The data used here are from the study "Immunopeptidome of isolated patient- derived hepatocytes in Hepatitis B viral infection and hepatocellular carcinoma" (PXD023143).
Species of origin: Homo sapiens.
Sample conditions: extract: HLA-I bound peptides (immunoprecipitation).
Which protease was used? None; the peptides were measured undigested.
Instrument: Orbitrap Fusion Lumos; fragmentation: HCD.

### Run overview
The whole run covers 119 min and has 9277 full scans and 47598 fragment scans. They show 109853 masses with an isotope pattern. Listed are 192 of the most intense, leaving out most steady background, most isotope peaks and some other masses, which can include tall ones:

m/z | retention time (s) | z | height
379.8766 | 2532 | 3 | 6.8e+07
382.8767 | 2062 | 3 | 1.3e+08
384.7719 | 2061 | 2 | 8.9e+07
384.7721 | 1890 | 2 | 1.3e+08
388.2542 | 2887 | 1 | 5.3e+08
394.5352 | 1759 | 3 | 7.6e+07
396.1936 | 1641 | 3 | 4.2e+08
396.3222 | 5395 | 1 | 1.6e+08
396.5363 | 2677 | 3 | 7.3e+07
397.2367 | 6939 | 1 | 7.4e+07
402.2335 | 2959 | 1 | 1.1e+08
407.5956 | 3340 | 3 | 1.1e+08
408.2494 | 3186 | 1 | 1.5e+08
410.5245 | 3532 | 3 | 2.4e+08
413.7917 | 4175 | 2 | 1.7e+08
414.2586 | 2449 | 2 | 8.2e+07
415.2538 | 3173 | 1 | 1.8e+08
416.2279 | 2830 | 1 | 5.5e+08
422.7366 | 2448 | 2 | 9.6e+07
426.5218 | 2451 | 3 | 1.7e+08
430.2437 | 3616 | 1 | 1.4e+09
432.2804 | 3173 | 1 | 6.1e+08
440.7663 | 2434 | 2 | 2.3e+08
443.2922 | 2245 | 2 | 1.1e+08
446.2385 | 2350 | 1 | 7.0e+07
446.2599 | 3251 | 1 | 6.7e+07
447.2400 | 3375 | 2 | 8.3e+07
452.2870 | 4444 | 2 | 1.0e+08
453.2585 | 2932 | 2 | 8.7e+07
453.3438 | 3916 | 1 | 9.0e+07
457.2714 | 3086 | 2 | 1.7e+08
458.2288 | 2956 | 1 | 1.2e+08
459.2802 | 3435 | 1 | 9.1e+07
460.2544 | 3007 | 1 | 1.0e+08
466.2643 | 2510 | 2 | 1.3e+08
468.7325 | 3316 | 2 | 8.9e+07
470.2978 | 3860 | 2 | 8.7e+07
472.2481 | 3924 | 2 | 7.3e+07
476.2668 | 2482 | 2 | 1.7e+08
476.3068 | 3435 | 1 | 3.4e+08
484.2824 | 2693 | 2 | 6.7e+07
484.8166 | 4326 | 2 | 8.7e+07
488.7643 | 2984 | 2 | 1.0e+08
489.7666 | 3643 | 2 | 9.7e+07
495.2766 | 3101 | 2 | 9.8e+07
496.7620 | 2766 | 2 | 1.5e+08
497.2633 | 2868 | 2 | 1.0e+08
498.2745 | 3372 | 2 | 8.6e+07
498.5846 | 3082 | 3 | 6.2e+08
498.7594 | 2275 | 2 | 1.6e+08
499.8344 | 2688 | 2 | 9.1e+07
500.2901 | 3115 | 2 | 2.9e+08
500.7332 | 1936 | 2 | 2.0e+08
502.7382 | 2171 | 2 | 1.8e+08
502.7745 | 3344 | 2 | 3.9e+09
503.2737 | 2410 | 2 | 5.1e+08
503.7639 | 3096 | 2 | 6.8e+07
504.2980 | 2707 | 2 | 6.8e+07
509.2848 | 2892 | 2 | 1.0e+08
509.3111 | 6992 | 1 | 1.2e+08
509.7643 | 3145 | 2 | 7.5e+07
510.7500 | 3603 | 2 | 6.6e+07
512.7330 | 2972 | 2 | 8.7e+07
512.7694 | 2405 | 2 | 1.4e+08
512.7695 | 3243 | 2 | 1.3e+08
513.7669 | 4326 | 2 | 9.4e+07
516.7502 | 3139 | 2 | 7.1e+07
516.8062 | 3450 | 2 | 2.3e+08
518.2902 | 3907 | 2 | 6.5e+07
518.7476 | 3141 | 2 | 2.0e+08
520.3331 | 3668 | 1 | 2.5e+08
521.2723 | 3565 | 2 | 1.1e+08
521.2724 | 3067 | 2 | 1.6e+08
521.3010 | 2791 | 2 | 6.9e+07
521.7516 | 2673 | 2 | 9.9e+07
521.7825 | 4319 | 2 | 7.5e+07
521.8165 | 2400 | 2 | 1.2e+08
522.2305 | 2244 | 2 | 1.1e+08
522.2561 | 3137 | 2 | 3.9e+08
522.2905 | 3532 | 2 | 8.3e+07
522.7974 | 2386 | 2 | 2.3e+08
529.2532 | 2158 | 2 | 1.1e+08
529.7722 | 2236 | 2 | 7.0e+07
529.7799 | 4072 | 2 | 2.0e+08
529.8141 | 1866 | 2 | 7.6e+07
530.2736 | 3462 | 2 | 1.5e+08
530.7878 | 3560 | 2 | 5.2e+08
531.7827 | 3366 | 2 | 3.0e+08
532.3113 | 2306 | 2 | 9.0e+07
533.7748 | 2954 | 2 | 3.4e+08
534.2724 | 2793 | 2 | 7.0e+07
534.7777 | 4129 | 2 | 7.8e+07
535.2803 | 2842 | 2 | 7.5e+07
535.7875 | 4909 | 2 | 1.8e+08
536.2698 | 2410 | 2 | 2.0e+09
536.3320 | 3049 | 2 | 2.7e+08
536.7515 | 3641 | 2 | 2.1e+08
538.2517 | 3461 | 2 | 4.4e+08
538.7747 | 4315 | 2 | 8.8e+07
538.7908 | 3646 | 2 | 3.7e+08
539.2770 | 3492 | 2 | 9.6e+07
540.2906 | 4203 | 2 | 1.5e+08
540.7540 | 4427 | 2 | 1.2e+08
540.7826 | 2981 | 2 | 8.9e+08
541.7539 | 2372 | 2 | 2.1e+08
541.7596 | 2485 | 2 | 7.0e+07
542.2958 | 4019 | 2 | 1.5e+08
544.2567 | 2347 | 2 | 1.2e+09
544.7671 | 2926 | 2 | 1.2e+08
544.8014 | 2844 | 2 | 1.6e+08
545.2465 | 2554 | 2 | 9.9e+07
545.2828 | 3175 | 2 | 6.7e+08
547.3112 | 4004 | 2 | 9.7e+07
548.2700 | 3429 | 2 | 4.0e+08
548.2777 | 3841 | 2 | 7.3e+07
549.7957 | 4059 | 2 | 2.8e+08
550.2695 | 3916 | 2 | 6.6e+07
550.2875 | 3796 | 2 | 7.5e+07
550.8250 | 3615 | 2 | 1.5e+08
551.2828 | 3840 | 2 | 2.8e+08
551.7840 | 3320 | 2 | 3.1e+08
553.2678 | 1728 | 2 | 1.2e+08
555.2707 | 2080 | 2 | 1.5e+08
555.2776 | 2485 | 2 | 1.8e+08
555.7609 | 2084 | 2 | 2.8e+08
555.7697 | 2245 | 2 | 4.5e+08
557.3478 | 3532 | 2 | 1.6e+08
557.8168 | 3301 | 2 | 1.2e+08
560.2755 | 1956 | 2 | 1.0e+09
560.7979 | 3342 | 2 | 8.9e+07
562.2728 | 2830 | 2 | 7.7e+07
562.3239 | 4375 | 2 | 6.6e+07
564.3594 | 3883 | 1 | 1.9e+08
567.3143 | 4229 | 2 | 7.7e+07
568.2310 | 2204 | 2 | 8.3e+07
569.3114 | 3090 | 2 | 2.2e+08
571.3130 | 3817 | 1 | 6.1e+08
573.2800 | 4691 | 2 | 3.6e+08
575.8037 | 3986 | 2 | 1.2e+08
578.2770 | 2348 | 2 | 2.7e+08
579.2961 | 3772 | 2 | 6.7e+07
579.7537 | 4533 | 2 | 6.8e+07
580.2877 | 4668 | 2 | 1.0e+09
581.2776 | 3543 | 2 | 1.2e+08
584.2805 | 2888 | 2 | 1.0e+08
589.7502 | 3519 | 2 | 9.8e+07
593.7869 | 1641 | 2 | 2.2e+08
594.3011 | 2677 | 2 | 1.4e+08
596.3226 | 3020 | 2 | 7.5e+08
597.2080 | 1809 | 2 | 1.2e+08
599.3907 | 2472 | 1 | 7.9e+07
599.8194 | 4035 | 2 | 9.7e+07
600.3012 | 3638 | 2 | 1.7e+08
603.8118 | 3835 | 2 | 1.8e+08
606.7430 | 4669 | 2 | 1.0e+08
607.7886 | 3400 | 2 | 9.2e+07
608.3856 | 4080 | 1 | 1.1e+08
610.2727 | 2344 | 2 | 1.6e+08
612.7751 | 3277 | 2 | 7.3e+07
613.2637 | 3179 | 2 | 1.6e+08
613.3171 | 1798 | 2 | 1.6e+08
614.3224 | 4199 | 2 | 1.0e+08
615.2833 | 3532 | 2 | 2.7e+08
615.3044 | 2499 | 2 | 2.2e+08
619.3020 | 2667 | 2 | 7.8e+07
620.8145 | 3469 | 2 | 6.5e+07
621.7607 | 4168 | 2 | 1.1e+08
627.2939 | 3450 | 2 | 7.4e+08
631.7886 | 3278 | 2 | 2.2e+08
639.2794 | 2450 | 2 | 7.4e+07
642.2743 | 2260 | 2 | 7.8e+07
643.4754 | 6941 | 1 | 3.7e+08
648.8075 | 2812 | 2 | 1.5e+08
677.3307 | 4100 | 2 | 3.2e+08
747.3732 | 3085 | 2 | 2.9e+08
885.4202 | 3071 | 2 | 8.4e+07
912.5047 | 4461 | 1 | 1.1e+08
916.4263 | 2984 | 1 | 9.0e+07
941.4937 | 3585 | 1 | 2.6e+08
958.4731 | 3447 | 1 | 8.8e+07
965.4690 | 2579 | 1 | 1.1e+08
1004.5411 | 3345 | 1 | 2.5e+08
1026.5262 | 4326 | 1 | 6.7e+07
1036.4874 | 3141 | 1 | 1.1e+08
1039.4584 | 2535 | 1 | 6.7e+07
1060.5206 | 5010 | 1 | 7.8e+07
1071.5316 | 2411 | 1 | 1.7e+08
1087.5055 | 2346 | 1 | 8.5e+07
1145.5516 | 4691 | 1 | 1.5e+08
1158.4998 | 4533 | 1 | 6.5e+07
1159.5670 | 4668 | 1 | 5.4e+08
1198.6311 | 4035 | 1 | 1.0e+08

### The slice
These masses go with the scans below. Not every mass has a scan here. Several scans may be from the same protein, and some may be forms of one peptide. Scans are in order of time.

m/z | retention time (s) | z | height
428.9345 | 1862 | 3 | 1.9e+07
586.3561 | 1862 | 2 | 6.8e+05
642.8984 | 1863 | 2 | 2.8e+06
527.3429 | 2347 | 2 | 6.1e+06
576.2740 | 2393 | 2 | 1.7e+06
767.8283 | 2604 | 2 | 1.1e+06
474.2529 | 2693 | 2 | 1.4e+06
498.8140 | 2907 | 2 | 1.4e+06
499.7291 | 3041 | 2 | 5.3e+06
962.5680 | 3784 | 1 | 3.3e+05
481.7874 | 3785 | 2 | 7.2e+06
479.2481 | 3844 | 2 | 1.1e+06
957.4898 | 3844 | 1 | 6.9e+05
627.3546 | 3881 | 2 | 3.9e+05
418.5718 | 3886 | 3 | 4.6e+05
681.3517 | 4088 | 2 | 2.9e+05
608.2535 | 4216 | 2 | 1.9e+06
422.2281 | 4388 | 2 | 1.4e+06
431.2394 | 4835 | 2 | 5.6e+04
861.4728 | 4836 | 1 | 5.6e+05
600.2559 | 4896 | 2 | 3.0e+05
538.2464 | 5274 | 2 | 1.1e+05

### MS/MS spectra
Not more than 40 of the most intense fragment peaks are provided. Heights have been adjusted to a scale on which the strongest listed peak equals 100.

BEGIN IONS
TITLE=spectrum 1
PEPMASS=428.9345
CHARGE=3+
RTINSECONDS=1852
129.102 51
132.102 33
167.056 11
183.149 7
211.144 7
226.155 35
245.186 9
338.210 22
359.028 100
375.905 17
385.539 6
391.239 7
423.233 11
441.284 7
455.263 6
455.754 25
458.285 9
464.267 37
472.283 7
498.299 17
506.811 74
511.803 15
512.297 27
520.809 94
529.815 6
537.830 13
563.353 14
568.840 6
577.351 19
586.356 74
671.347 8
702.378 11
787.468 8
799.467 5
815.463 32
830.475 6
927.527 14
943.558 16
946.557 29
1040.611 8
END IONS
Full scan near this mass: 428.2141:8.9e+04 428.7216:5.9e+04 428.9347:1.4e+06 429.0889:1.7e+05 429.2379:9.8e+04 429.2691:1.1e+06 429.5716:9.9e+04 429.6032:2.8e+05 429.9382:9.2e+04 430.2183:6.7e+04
Proposed peptide: IPKSKTKEQIL [99%]
Source protein: Heterogeneous nuclear ribonucleoprotein Q (SYNCRIP, O60506)
Matched peaks: 132.102 y1, 183.149 a2, 211.144 b2, 245.186 y2, 391.239 y10+++, 441.284 internal PKSK, 511.803 b9-H2O++, 512.297 b9-NH3++, 520.809 b9++, 537.830 y9++, 568.840 b10-NH3++, 577.351 b10++, 586.356 y10++, 946.557 y8, 1040.611 b9

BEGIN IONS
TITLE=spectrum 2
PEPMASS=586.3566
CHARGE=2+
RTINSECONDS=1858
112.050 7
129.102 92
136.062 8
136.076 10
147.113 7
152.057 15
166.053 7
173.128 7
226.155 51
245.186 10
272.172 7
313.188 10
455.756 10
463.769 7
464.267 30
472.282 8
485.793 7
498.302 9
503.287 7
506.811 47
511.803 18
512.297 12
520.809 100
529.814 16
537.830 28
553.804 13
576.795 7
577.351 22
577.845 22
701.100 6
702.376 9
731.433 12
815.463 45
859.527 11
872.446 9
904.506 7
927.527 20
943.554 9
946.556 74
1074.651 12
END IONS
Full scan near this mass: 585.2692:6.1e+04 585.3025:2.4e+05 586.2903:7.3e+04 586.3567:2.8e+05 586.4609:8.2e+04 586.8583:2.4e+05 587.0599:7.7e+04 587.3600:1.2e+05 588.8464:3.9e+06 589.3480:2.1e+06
Relative to scan 1, the neutral mass is about 113.08 Da lighter. Recurring here: scan 1's y2, y8 and y9++. Shifted by that mass, divided by the ion's charge: that scan's b9 to 927.527 (b8 here), b9++ to 464.267 (b8++ here), b10++ to 520.809 (b9++ here).
Proposed peptide: PKSKTKEQIL [99%]
Source protein: Heterogeneous nuclear ribonucleoprotein Q (SYNCRIP, O60506)
Matched peaks: 226.155 b2, 245.186 y2, 313.188 b3, 455.756 b8-NH3++, 464.267 b8++, 511.803 b9-H2O++, 512.297 b9-NH3++, 520.809 b9++, 537.830 y9++, 577.351 precursor-H2O++, 577.845 precursor-NH3++, 731.433 y6, 859.527 y7, 927.527 b8, 946.556 y8, 1074.651 y9

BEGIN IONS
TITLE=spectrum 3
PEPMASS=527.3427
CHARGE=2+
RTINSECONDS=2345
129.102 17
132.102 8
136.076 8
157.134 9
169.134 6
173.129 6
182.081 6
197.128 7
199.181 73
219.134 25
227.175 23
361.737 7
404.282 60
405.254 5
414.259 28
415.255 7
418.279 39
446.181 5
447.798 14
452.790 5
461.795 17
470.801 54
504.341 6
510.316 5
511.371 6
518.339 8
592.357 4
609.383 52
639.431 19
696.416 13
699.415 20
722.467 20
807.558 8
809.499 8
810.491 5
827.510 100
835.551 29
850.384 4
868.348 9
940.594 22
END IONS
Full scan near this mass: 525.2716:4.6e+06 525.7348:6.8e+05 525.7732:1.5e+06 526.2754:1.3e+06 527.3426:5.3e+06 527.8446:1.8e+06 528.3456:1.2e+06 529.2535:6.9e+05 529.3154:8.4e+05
Proposed peptide: IIKRQPVSL [99%]
Source protein: Lysine-specific demethylase 2A (KDM2A, Q9Y2K7)
Matched peaks: 132.102 y1, 169.134 internal PV-CO, 197.128 internal PV, 199.181 a2, 219.134 y2, 227.175 b2, 405.254 y7-H2O++, 414.259 y7++, 415.255 y4, 418.279 b7++, 452.790 b8-H2O++, 461.795 b8++, 470.801 y8++, 510.316 internal KRQP, 511.371 b4, 518.339 precursor-H2O++, 639.431 b5, 699.415 y6, 807.558 a7, 809.499 y7-H2O, 827.510 y7, 835.551 b7, 940.594 y8

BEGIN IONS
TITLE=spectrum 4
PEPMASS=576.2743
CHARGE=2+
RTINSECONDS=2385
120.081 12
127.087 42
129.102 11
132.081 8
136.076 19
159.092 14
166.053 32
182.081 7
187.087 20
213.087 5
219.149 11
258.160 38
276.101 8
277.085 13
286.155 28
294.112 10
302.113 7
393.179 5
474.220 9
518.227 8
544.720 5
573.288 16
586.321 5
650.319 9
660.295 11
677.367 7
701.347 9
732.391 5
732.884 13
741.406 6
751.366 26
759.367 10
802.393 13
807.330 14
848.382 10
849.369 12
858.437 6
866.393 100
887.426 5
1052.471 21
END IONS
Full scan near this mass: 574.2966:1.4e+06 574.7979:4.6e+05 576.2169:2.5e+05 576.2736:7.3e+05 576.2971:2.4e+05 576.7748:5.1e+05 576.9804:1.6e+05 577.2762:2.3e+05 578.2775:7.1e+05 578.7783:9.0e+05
Proposed peptide: VWDTKEVQM[Oxidation] [99%]
Source protein: WD repeat-containing protein 11 (WDR11, Q9BZH6)
Matched peaks: 159.092 imm. W, 166.053 y1, 258.160 a2, 276.101 y2-H2O, 277.085 y2-NH3, 286.155 b2, 294.112 y2, 302.113 internal WD, 393.179 y3, 474.220 internal DTKE, 518.227 y8-NH3++, 586.321 y5-CH4SO, 650.319 y5, 751.366 y6, 759.367 b6, 802.393 y7-CH4SO, 848.382 y7-H2O, 849.369 y7-NH3, 858.437 b7, 866.393 y7, 1052.471 y8

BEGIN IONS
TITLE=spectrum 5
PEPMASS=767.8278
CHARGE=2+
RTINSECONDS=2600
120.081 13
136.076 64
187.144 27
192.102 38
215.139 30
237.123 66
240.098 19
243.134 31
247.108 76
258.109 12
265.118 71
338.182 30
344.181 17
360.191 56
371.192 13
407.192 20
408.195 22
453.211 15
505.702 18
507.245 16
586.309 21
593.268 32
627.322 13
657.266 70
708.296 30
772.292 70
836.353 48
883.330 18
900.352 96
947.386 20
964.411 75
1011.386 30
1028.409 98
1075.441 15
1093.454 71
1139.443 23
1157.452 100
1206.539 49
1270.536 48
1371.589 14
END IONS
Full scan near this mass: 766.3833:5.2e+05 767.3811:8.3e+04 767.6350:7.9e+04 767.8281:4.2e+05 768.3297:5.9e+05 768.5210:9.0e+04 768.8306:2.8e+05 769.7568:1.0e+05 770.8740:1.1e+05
Proposed peptide: YTLEQQDGM[Oxidation]DRY [99%]
Source protein: Integrin beta-2 (ITGB2, P05107)
Matched peaks: 136.076 imm. Y, 187.144 internal TL-CO, 215.139 internal TL, 237.123 a2, 240.098 internal EQ-H2O, 243.134 internal LE, 247.108 b2-H2O, 258.109 internal EQ, 265.118 b2, 338.182 y2, 344.181 internal TLE, 360.191 b3-H2O, 371.192 internal LEQ, 453.211 y3, 505.702 y8-H2O++, 507.245 b4, 593.268 y5-CH4SO, 657.266 y5, 708.296 y6-CH4SO, 772.292 y6, 836.353 y7-CH4SO, 883.330 y7-NH3, 900.352 y7, 964.411 y8-CH4SO, 1011.386 y8-NH3, 1028.409 y8, 1093.454 y9-CH4SO, 1139.443 y9-H2O, 1157.452 y9, 1206.539 y10-CH4SO, 1270.536 y10, 1371.589 y11

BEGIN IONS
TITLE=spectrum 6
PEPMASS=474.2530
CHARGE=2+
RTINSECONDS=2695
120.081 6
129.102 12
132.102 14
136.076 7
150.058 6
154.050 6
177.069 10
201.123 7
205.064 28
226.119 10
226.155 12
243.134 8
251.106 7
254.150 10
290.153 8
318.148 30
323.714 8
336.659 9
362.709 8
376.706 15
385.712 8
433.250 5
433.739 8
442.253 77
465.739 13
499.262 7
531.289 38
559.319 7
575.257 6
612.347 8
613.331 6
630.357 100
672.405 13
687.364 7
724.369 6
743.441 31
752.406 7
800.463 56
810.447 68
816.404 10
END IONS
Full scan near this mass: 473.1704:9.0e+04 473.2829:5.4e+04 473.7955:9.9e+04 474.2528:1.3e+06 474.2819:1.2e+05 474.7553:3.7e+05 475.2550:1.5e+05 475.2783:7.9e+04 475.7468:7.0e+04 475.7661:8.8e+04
Proposed peptide: M[Oxidation]GLVRNEL [99%]
Source protein: WD repeat-containing protein 11 (WDR11, Q9BZH6)
Matched peaks: 132.102 y1, 177.069 a2, 205.064 b2, 243.134 y2-H2O, 254.150 b3-CH4SO, 290.153 a3, 318.148 b3, 442.253 precursor-CH4SO++, 465.739 precursor-NH3++, 499.262 internal VRNE, 531.289 y4, 612.347 y5-H2O, 613.331 y5-NH3, 630.357 y5, 687.364 b6, 743.441 y6, 752.406 b7-CH4SO, 800.463 y7, 816.404 b7

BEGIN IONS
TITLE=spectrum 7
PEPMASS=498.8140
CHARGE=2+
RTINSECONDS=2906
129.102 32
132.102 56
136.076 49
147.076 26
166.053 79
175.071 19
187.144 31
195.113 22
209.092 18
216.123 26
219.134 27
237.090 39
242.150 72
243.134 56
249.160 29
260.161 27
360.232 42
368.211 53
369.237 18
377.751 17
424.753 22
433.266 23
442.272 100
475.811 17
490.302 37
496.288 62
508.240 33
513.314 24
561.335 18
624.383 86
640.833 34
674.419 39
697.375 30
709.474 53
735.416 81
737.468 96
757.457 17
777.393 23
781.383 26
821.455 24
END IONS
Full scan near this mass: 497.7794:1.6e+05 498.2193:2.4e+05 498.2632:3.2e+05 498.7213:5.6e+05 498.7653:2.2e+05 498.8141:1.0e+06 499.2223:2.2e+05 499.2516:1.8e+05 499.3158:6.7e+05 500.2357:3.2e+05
Proposed peptide: RPLEKIQL [65%] / PRLEKLQL [30%]
Source protein: PHD finger protein 20 (PHF20, Q9BVI0), if the peptide is right
Matched peaks under the best match: 132.102 y1, 242.150 y2-H2O, 243.134 y2-NH3, 260.161 y2, 360.232 b6-H2O++, 369.237 b6++, 424.753 b7-NH3++, 433.266 b7++, 490.302 precursor-NH3++, 496.288 b4, 624.383 b5, 709.474 a6, 737.468 b6
Probably co-isolated: SSM[Oxidation]LRVSSL, charge 2, m/z 498.26; its peaks: 175.071 b2, 219.134 y2, 561.335 y5, 674.419 y6, 777.393 b7, 821.455 y7

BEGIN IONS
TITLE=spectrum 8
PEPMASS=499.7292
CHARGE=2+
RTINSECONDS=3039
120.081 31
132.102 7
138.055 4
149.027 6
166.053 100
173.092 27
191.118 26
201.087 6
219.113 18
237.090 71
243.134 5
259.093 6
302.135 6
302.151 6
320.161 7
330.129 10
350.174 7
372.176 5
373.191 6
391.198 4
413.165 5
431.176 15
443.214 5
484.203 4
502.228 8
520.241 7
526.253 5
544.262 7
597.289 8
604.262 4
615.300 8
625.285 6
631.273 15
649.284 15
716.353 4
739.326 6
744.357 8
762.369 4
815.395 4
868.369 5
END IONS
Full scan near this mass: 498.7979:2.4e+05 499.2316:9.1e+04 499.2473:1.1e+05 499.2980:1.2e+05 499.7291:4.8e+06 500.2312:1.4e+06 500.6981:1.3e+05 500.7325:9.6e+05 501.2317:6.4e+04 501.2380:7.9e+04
Proposed peptide: FATAEEIAM[Oxidation] [99%]
Source protein: Dehydrogenase/reductase SDR family member 6 (BDH2, Q9BUT1)
Matched peaks: 120.081 imm. F, 166.053 y1, 173.092 y2-CH4SO, 191.118 a2, 201.087 internal AE, 219.113 b2, 237.090 y2, 243.134 internal EI, 259.093 internal EE, 302.135 internal TAE, 302.151 b3-H2O, 320.161 b3, 330.129 internal AEE, 350.174 y3, 372.176 internal EEI, 373.191 b4-H2O, 391.198 b4, 431.176 internal TAEE, 443.214 internal AEEI, 502.228 b5-H2O, 520.241 b5, 544.262 y5-CH4SO, 615.300 y6-CH4SO, 631.273 b6-H2O, 649.284 b6, 744.357 b7-H2O, 762.369 b7, 815.395 b8-H2O

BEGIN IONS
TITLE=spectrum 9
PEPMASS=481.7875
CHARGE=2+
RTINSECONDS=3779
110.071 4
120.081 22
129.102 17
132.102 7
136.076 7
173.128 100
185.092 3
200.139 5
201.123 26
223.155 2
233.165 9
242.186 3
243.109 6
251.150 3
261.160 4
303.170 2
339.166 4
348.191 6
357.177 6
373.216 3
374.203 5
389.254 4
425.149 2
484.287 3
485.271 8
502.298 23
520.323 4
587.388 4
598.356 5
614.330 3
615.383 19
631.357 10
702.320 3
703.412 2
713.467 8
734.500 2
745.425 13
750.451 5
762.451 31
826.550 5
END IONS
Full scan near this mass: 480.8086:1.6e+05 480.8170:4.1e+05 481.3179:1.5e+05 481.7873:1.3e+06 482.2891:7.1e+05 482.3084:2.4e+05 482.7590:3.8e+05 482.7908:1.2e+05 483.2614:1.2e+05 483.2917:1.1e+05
Proposed peptide: SLFLKNQL [99%]
Source protein: Phospholipid-transporting ATPase ABCA1 (ABCA1, O95477)
Matched peaks: 120.081 imm. F, 132.102 y1, 173.128 a2, 201.123 b2, 233.165 internal LF-CO, 242.186 internal LK, 243.109 internal NQ, 261.160 internal LF, 348.191 b3, 357.177 y3-NH3, 373.216 y6-NH3++, 374.203 y3, 389.254 internal FLK, 484.287 y4-H2O, 485.271 y4-NH3, 502.298 y4, 598.356 y5-NH3, 615.383 y5, 703.412 b6, 745.425 y6-NH3, 762.451 y6

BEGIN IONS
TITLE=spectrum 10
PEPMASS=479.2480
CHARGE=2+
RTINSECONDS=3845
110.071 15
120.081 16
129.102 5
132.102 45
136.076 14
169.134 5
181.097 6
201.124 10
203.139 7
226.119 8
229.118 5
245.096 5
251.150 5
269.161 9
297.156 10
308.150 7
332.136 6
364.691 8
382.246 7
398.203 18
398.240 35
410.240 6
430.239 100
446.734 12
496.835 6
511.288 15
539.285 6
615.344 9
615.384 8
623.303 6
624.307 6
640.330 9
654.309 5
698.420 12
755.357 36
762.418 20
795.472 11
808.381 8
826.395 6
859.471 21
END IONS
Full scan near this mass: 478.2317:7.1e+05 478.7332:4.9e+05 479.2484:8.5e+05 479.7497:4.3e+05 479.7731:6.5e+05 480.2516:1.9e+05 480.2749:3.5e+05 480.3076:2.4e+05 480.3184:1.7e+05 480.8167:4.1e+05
Proposed peptide: TPQALEDAL [99%]
Source protein: Cell growth regulator with RING finger domain protein 1 (CGRRF1, Q99675)
Matched peaks: 132.102 y1, 181.097 b2-H2O, 203.139 y2, 297.156 internal PQA, 398.203 b4, 410.240 internal PQAL, 511.288 b5, 539.285 internal PQALE, 623.303 b6-NH3, 640.330 b6, 654.309 internal PQALED, 755.357 b7, 808.381 b8-H2O, 826.395 b8

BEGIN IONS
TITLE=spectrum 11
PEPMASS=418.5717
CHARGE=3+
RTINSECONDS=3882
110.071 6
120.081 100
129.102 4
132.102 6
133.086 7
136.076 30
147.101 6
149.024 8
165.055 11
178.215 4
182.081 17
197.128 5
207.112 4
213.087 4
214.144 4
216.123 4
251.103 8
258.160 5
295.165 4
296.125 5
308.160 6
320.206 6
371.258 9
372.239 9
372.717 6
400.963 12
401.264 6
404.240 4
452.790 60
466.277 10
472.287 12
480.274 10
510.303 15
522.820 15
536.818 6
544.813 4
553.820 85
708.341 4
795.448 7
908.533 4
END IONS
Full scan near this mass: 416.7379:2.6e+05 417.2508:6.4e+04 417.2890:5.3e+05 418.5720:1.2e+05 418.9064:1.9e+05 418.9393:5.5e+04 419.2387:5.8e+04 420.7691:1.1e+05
Proposed peptide: FSDARRLLLY [99%]
Source protein: Phospholipid-transporting ATPase ABCA1 (ABCA1, O95477)
Matched peaks: 120.081 imm. F, 136.076 imm. Y, 182.081 y1, 207.112 a2, 295.165 y2, 452.790 y7++, 480.274 b8++, 510.303 y8++, 536.818 b9++, 544.813 y9-H2O++, 553.820 y9++

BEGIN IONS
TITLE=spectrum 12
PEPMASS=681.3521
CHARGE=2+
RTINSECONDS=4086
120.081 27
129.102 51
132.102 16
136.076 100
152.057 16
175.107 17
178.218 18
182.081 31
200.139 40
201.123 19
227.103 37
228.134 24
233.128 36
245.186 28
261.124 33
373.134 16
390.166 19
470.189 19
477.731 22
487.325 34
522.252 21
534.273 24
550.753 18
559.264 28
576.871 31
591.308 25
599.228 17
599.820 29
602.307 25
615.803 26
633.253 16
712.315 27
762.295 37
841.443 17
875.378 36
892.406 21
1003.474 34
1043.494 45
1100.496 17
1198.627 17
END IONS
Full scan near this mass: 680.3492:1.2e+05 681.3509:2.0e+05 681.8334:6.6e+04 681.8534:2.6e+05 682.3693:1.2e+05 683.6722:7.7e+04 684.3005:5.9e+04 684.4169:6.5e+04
Proposed peptide: YPENEEIKNLL [99%]
Source protein: WD repeat-containing protein 11 (WDR11, Q9BZH6)
Matched peaks: 132.102 y1, 136.076 imm. Y, 200.139 internal NL-CO, 227.103 internal PE, 228.134 internal NL, 233.128 a2, 245.186 y2, 261.124 b2, 373.134 internal ENE, 390.166 b3, 470.189 internal PENE, 487.325 y4, 550.753 b9-NH3++, 559.264 b9++, 591.308 y10-NH3++, 599.228 internal PENEE, 599.820 y10++, 615.803 b10++, 633.253 b5, 712.315 internal PENEEI, 762.295 b6, 875.378 b7, 1003.474 b8, 1100.496 b9-NH3, 1198.627 y10

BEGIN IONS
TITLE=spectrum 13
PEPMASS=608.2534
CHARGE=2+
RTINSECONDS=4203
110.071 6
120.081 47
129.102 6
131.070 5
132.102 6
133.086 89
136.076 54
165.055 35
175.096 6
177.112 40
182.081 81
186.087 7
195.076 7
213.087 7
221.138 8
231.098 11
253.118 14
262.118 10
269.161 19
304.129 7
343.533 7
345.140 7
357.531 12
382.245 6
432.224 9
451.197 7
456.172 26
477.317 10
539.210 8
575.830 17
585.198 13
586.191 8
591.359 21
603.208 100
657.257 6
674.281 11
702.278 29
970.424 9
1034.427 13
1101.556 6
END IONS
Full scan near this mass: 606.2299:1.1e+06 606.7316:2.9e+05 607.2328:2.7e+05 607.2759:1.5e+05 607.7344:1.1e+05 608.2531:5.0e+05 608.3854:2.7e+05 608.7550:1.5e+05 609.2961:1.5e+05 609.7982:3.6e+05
Proposed peptide: [Gln->pyro-Glu]-QTDQM[Oxidation]VFNAY [99%]
Source protein: Charged multivesicular body protein 7 (CHMP7, Q8WUX9)
Matched peaks: 120.081 imm. F, 136.076 imm. Y, 182.081 y1, 186.087 internal NA, 195.076 b2-H2O, 213.087 b2, 253.118 y2, 262.118 internal FN, 345.140 internal TDQ, 432.224 internal VFNA, 456.172 b4, 539.210 b5-CH4SO, 585.198 b5-H2O, 603.208 b5, 674.281 a6, 702.278 b6, 970.424 b9-CH4SO, 1034.427 b9

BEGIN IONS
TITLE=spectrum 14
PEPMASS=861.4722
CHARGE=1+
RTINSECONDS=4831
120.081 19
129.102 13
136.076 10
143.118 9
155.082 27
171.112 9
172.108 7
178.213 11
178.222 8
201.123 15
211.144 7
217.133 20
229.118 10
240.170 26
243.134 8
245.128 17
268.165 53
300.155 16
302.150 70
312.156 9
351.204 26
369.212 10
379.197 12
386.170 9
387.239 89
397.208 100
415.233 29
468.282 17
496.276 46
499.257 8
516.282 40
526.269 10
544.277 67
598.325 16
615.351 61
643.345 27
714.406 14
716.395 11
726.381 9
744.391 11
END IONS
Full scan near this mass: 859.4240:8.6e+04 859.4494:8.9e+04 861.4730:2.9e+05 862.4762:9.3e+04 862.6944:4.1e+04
Proposed peptide: FPGIEVTV [99%]
Source protein: Ribonuclease H2 subunit A (RNASEH2A, O75792)
Matched peaks: 120.081 imm. F, 201.123 y2-H2O, 217.133 a2, 245.128 b2, 268.165 internal PGI, 300.155 internal GIE, 302.150 b3, 387.239 a4, 397.208 internal PGIE, 415.233 b4, 496.276 internal PGIEV, 516.282 a5, 526.269 b5-H2O, 544.277 b5, 615.351 a6, 643.345 b6, 714.406 y7, 716.395 a7, 726.381 b7-H2O, 744.391 b7

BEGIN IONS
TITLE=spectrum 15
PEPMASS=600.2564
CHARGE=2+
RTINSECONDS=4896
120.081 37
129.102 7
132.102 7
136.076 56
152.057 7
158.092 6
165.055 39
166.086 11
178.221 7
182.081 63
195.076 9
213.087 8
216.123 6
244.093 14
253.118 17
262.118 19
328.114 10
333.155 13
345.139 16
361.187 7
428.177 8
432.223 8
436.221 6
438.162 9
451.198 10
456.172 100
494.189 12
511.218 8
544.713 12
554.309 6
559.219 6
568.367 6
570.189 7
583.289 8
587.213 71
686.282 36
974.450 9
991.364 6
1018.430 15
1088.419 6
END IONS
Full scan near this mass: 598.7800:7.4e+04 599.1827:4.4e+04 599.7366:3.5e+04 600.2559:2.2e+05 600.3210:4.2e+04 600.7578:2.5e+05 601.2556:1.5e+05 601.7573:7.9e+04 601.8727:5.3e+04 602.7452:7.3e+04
Against scan 13, this peptide measures about 15.99 Da lighter. The peaks in common include scan 13's b2, b4, y1 and y2. Shifted by that mass: scan 13's b5 to 587.213, b6 to 686.282, b9 to 1018.430.
Proposed peptide: [Gln->pyro-Glu]-QTDQMVFNAY [99%]
Source protein: Charged multivesicular body protein 7 (CHMP7, Q8WUX9)
Matched peaks: 120.081 imm. F, 136.076 imm. Y, 182.081 y1, 195.076 b2-H2O, 213.087 b2, 244.093 internal DQ, 253.118 y2, 262.118 internal FN, 328.114 b3, 333.155 internal FNA, 345.139 internal TDQ, 361.187 internal VFN, 428.177 a4, 432.223 internal VFNA, 438.162 b4-H2O, 456.172 b4, 559.219 a5, 570.189 b5-NH3, 587.213 b5, 686.282 b6, 1018.430 b9

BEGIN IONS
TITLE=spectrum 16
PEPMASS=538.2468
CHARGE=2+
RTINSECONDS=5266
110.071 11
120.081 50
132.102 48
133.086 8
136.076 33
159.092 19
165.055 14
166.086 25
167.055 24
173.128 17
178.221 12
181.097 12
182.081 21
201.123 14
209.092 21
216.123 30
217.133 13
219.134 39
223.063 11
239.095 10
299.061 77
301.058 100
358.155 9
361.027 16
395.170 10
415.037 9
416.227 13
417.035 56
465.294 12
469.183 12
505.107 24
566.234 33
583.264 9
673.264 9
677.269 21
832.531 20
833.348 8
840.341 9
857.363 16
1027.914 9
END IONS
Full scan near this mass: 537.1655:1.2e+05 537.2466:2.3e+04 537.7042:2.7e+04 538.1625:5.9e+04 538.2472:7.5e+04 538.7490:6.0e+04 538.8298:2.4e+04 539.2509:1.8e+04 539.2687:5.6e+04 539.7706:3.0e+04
Proposed peptide: [Gln->pyro-Glu]-QPWNGQYSL [99%]
Source protein: WD repeat-containing protein 11 (WDR11, Q9BZH6)
Matched peaks: 132.102 y1, 136.076 imm. Y, 159.092 imm. W, 181.097 a2, 201.123 y2-H2O, 209.092 b2, 219.134 y2, 395.170 b3, 566.234 b5, 583.264 internal PWNGQ, 677.269 b6-NH3, 840.341 b7-NH3, 857.363 b7

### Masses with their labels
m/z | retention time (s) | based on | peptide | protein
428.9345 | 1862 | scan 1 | IPKSKTKEQIL | SYNCRIP
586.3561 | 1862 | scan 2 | PKSKTKEQIL | SYNCRIP
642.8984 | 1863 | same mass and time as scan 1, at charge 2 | IPKSKTKEQIL | SYNCRIP
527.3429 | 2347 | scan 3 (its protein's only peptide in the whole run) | IIKRQPVSL | KDM2A (rests on one peptide)
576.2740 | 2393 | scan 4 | VWDTKEVQM[Oxidation] | WDR11
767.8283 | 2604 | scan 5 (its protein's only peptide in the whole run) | YTLEQQDGM[Oxidation]DRY | ITGB2 (rests on one peptide)
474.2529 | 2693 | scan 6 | M[Oxidation]GLVRNEL | WDR11
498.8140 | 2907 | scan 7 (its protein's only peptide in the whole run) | RPLEKIQL (uncertain) | PHF20, if the peptide is right (rests on one peptide)
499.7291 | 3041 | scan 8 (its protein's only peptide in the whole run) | FATAEEIAM[Oxidation] | BDH2 (rests on one peptide)
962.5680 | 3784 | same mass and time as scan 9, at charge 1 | SLFLKNQL | ABCA1
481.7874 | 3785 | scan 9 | SLFLKNQL | ABCA1
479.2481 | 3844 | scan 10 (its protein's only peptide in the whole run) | TPQALEDAL | CGRRF1 (rests on one peptide)
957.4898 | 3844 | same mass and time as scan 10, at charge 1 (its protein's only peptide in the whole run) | TPQALEDAL | CGRRF1 (rests on one peptide)
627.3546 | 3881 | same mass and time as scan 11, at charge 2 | FSDARRLLLY | ABCA1
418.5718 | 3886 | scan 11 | FSDARRLLLY | ABCA1
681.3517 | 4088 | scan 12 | YPENEEIKNLL | WDR11
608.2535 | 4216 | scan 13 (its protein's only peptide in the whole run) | [Gln->pyro-Glu]-QTDQM[Oxidation]VFNAY | CHMP7 (rests on one peptide)
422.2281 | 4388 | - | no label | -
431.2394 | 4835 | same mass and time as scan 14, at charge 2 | FPGIEVTV | RNASEH2A
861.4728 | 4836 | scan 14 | FPGIEVTV | RNASEH2A
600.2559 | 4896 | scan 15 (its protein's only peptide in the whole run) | [Gln->pyro-Glu]-QTDQMVFNAY | CHMP7 (rests on one peptide)
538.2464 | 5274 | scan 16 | [Gln->pyro-Glu]-QPWNGQYSL | WDR11

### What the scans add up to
- Scans 1 and 2: 2 peptides of Heterogeneous nuclear ribonucleoprotein Q (SYNCRIP, O60506). These scans cover residues 250-260 of its 623 residues.
- Scans 4, 6, 12 and 16: 4 peptides of WD repeat-containing protein 11 (WDR11, Q9BZH6). These scans cover residues 540-547, 776-784, 862-870 and 877-887 of its 1224 residues.
- Scans 9 and 11: 2 peptides of Phospholipid-transporting ATPase ABCA1 (ABCA1, O95477). These scans cover residues 106-115 and 1115-1122 of its 2261 residues.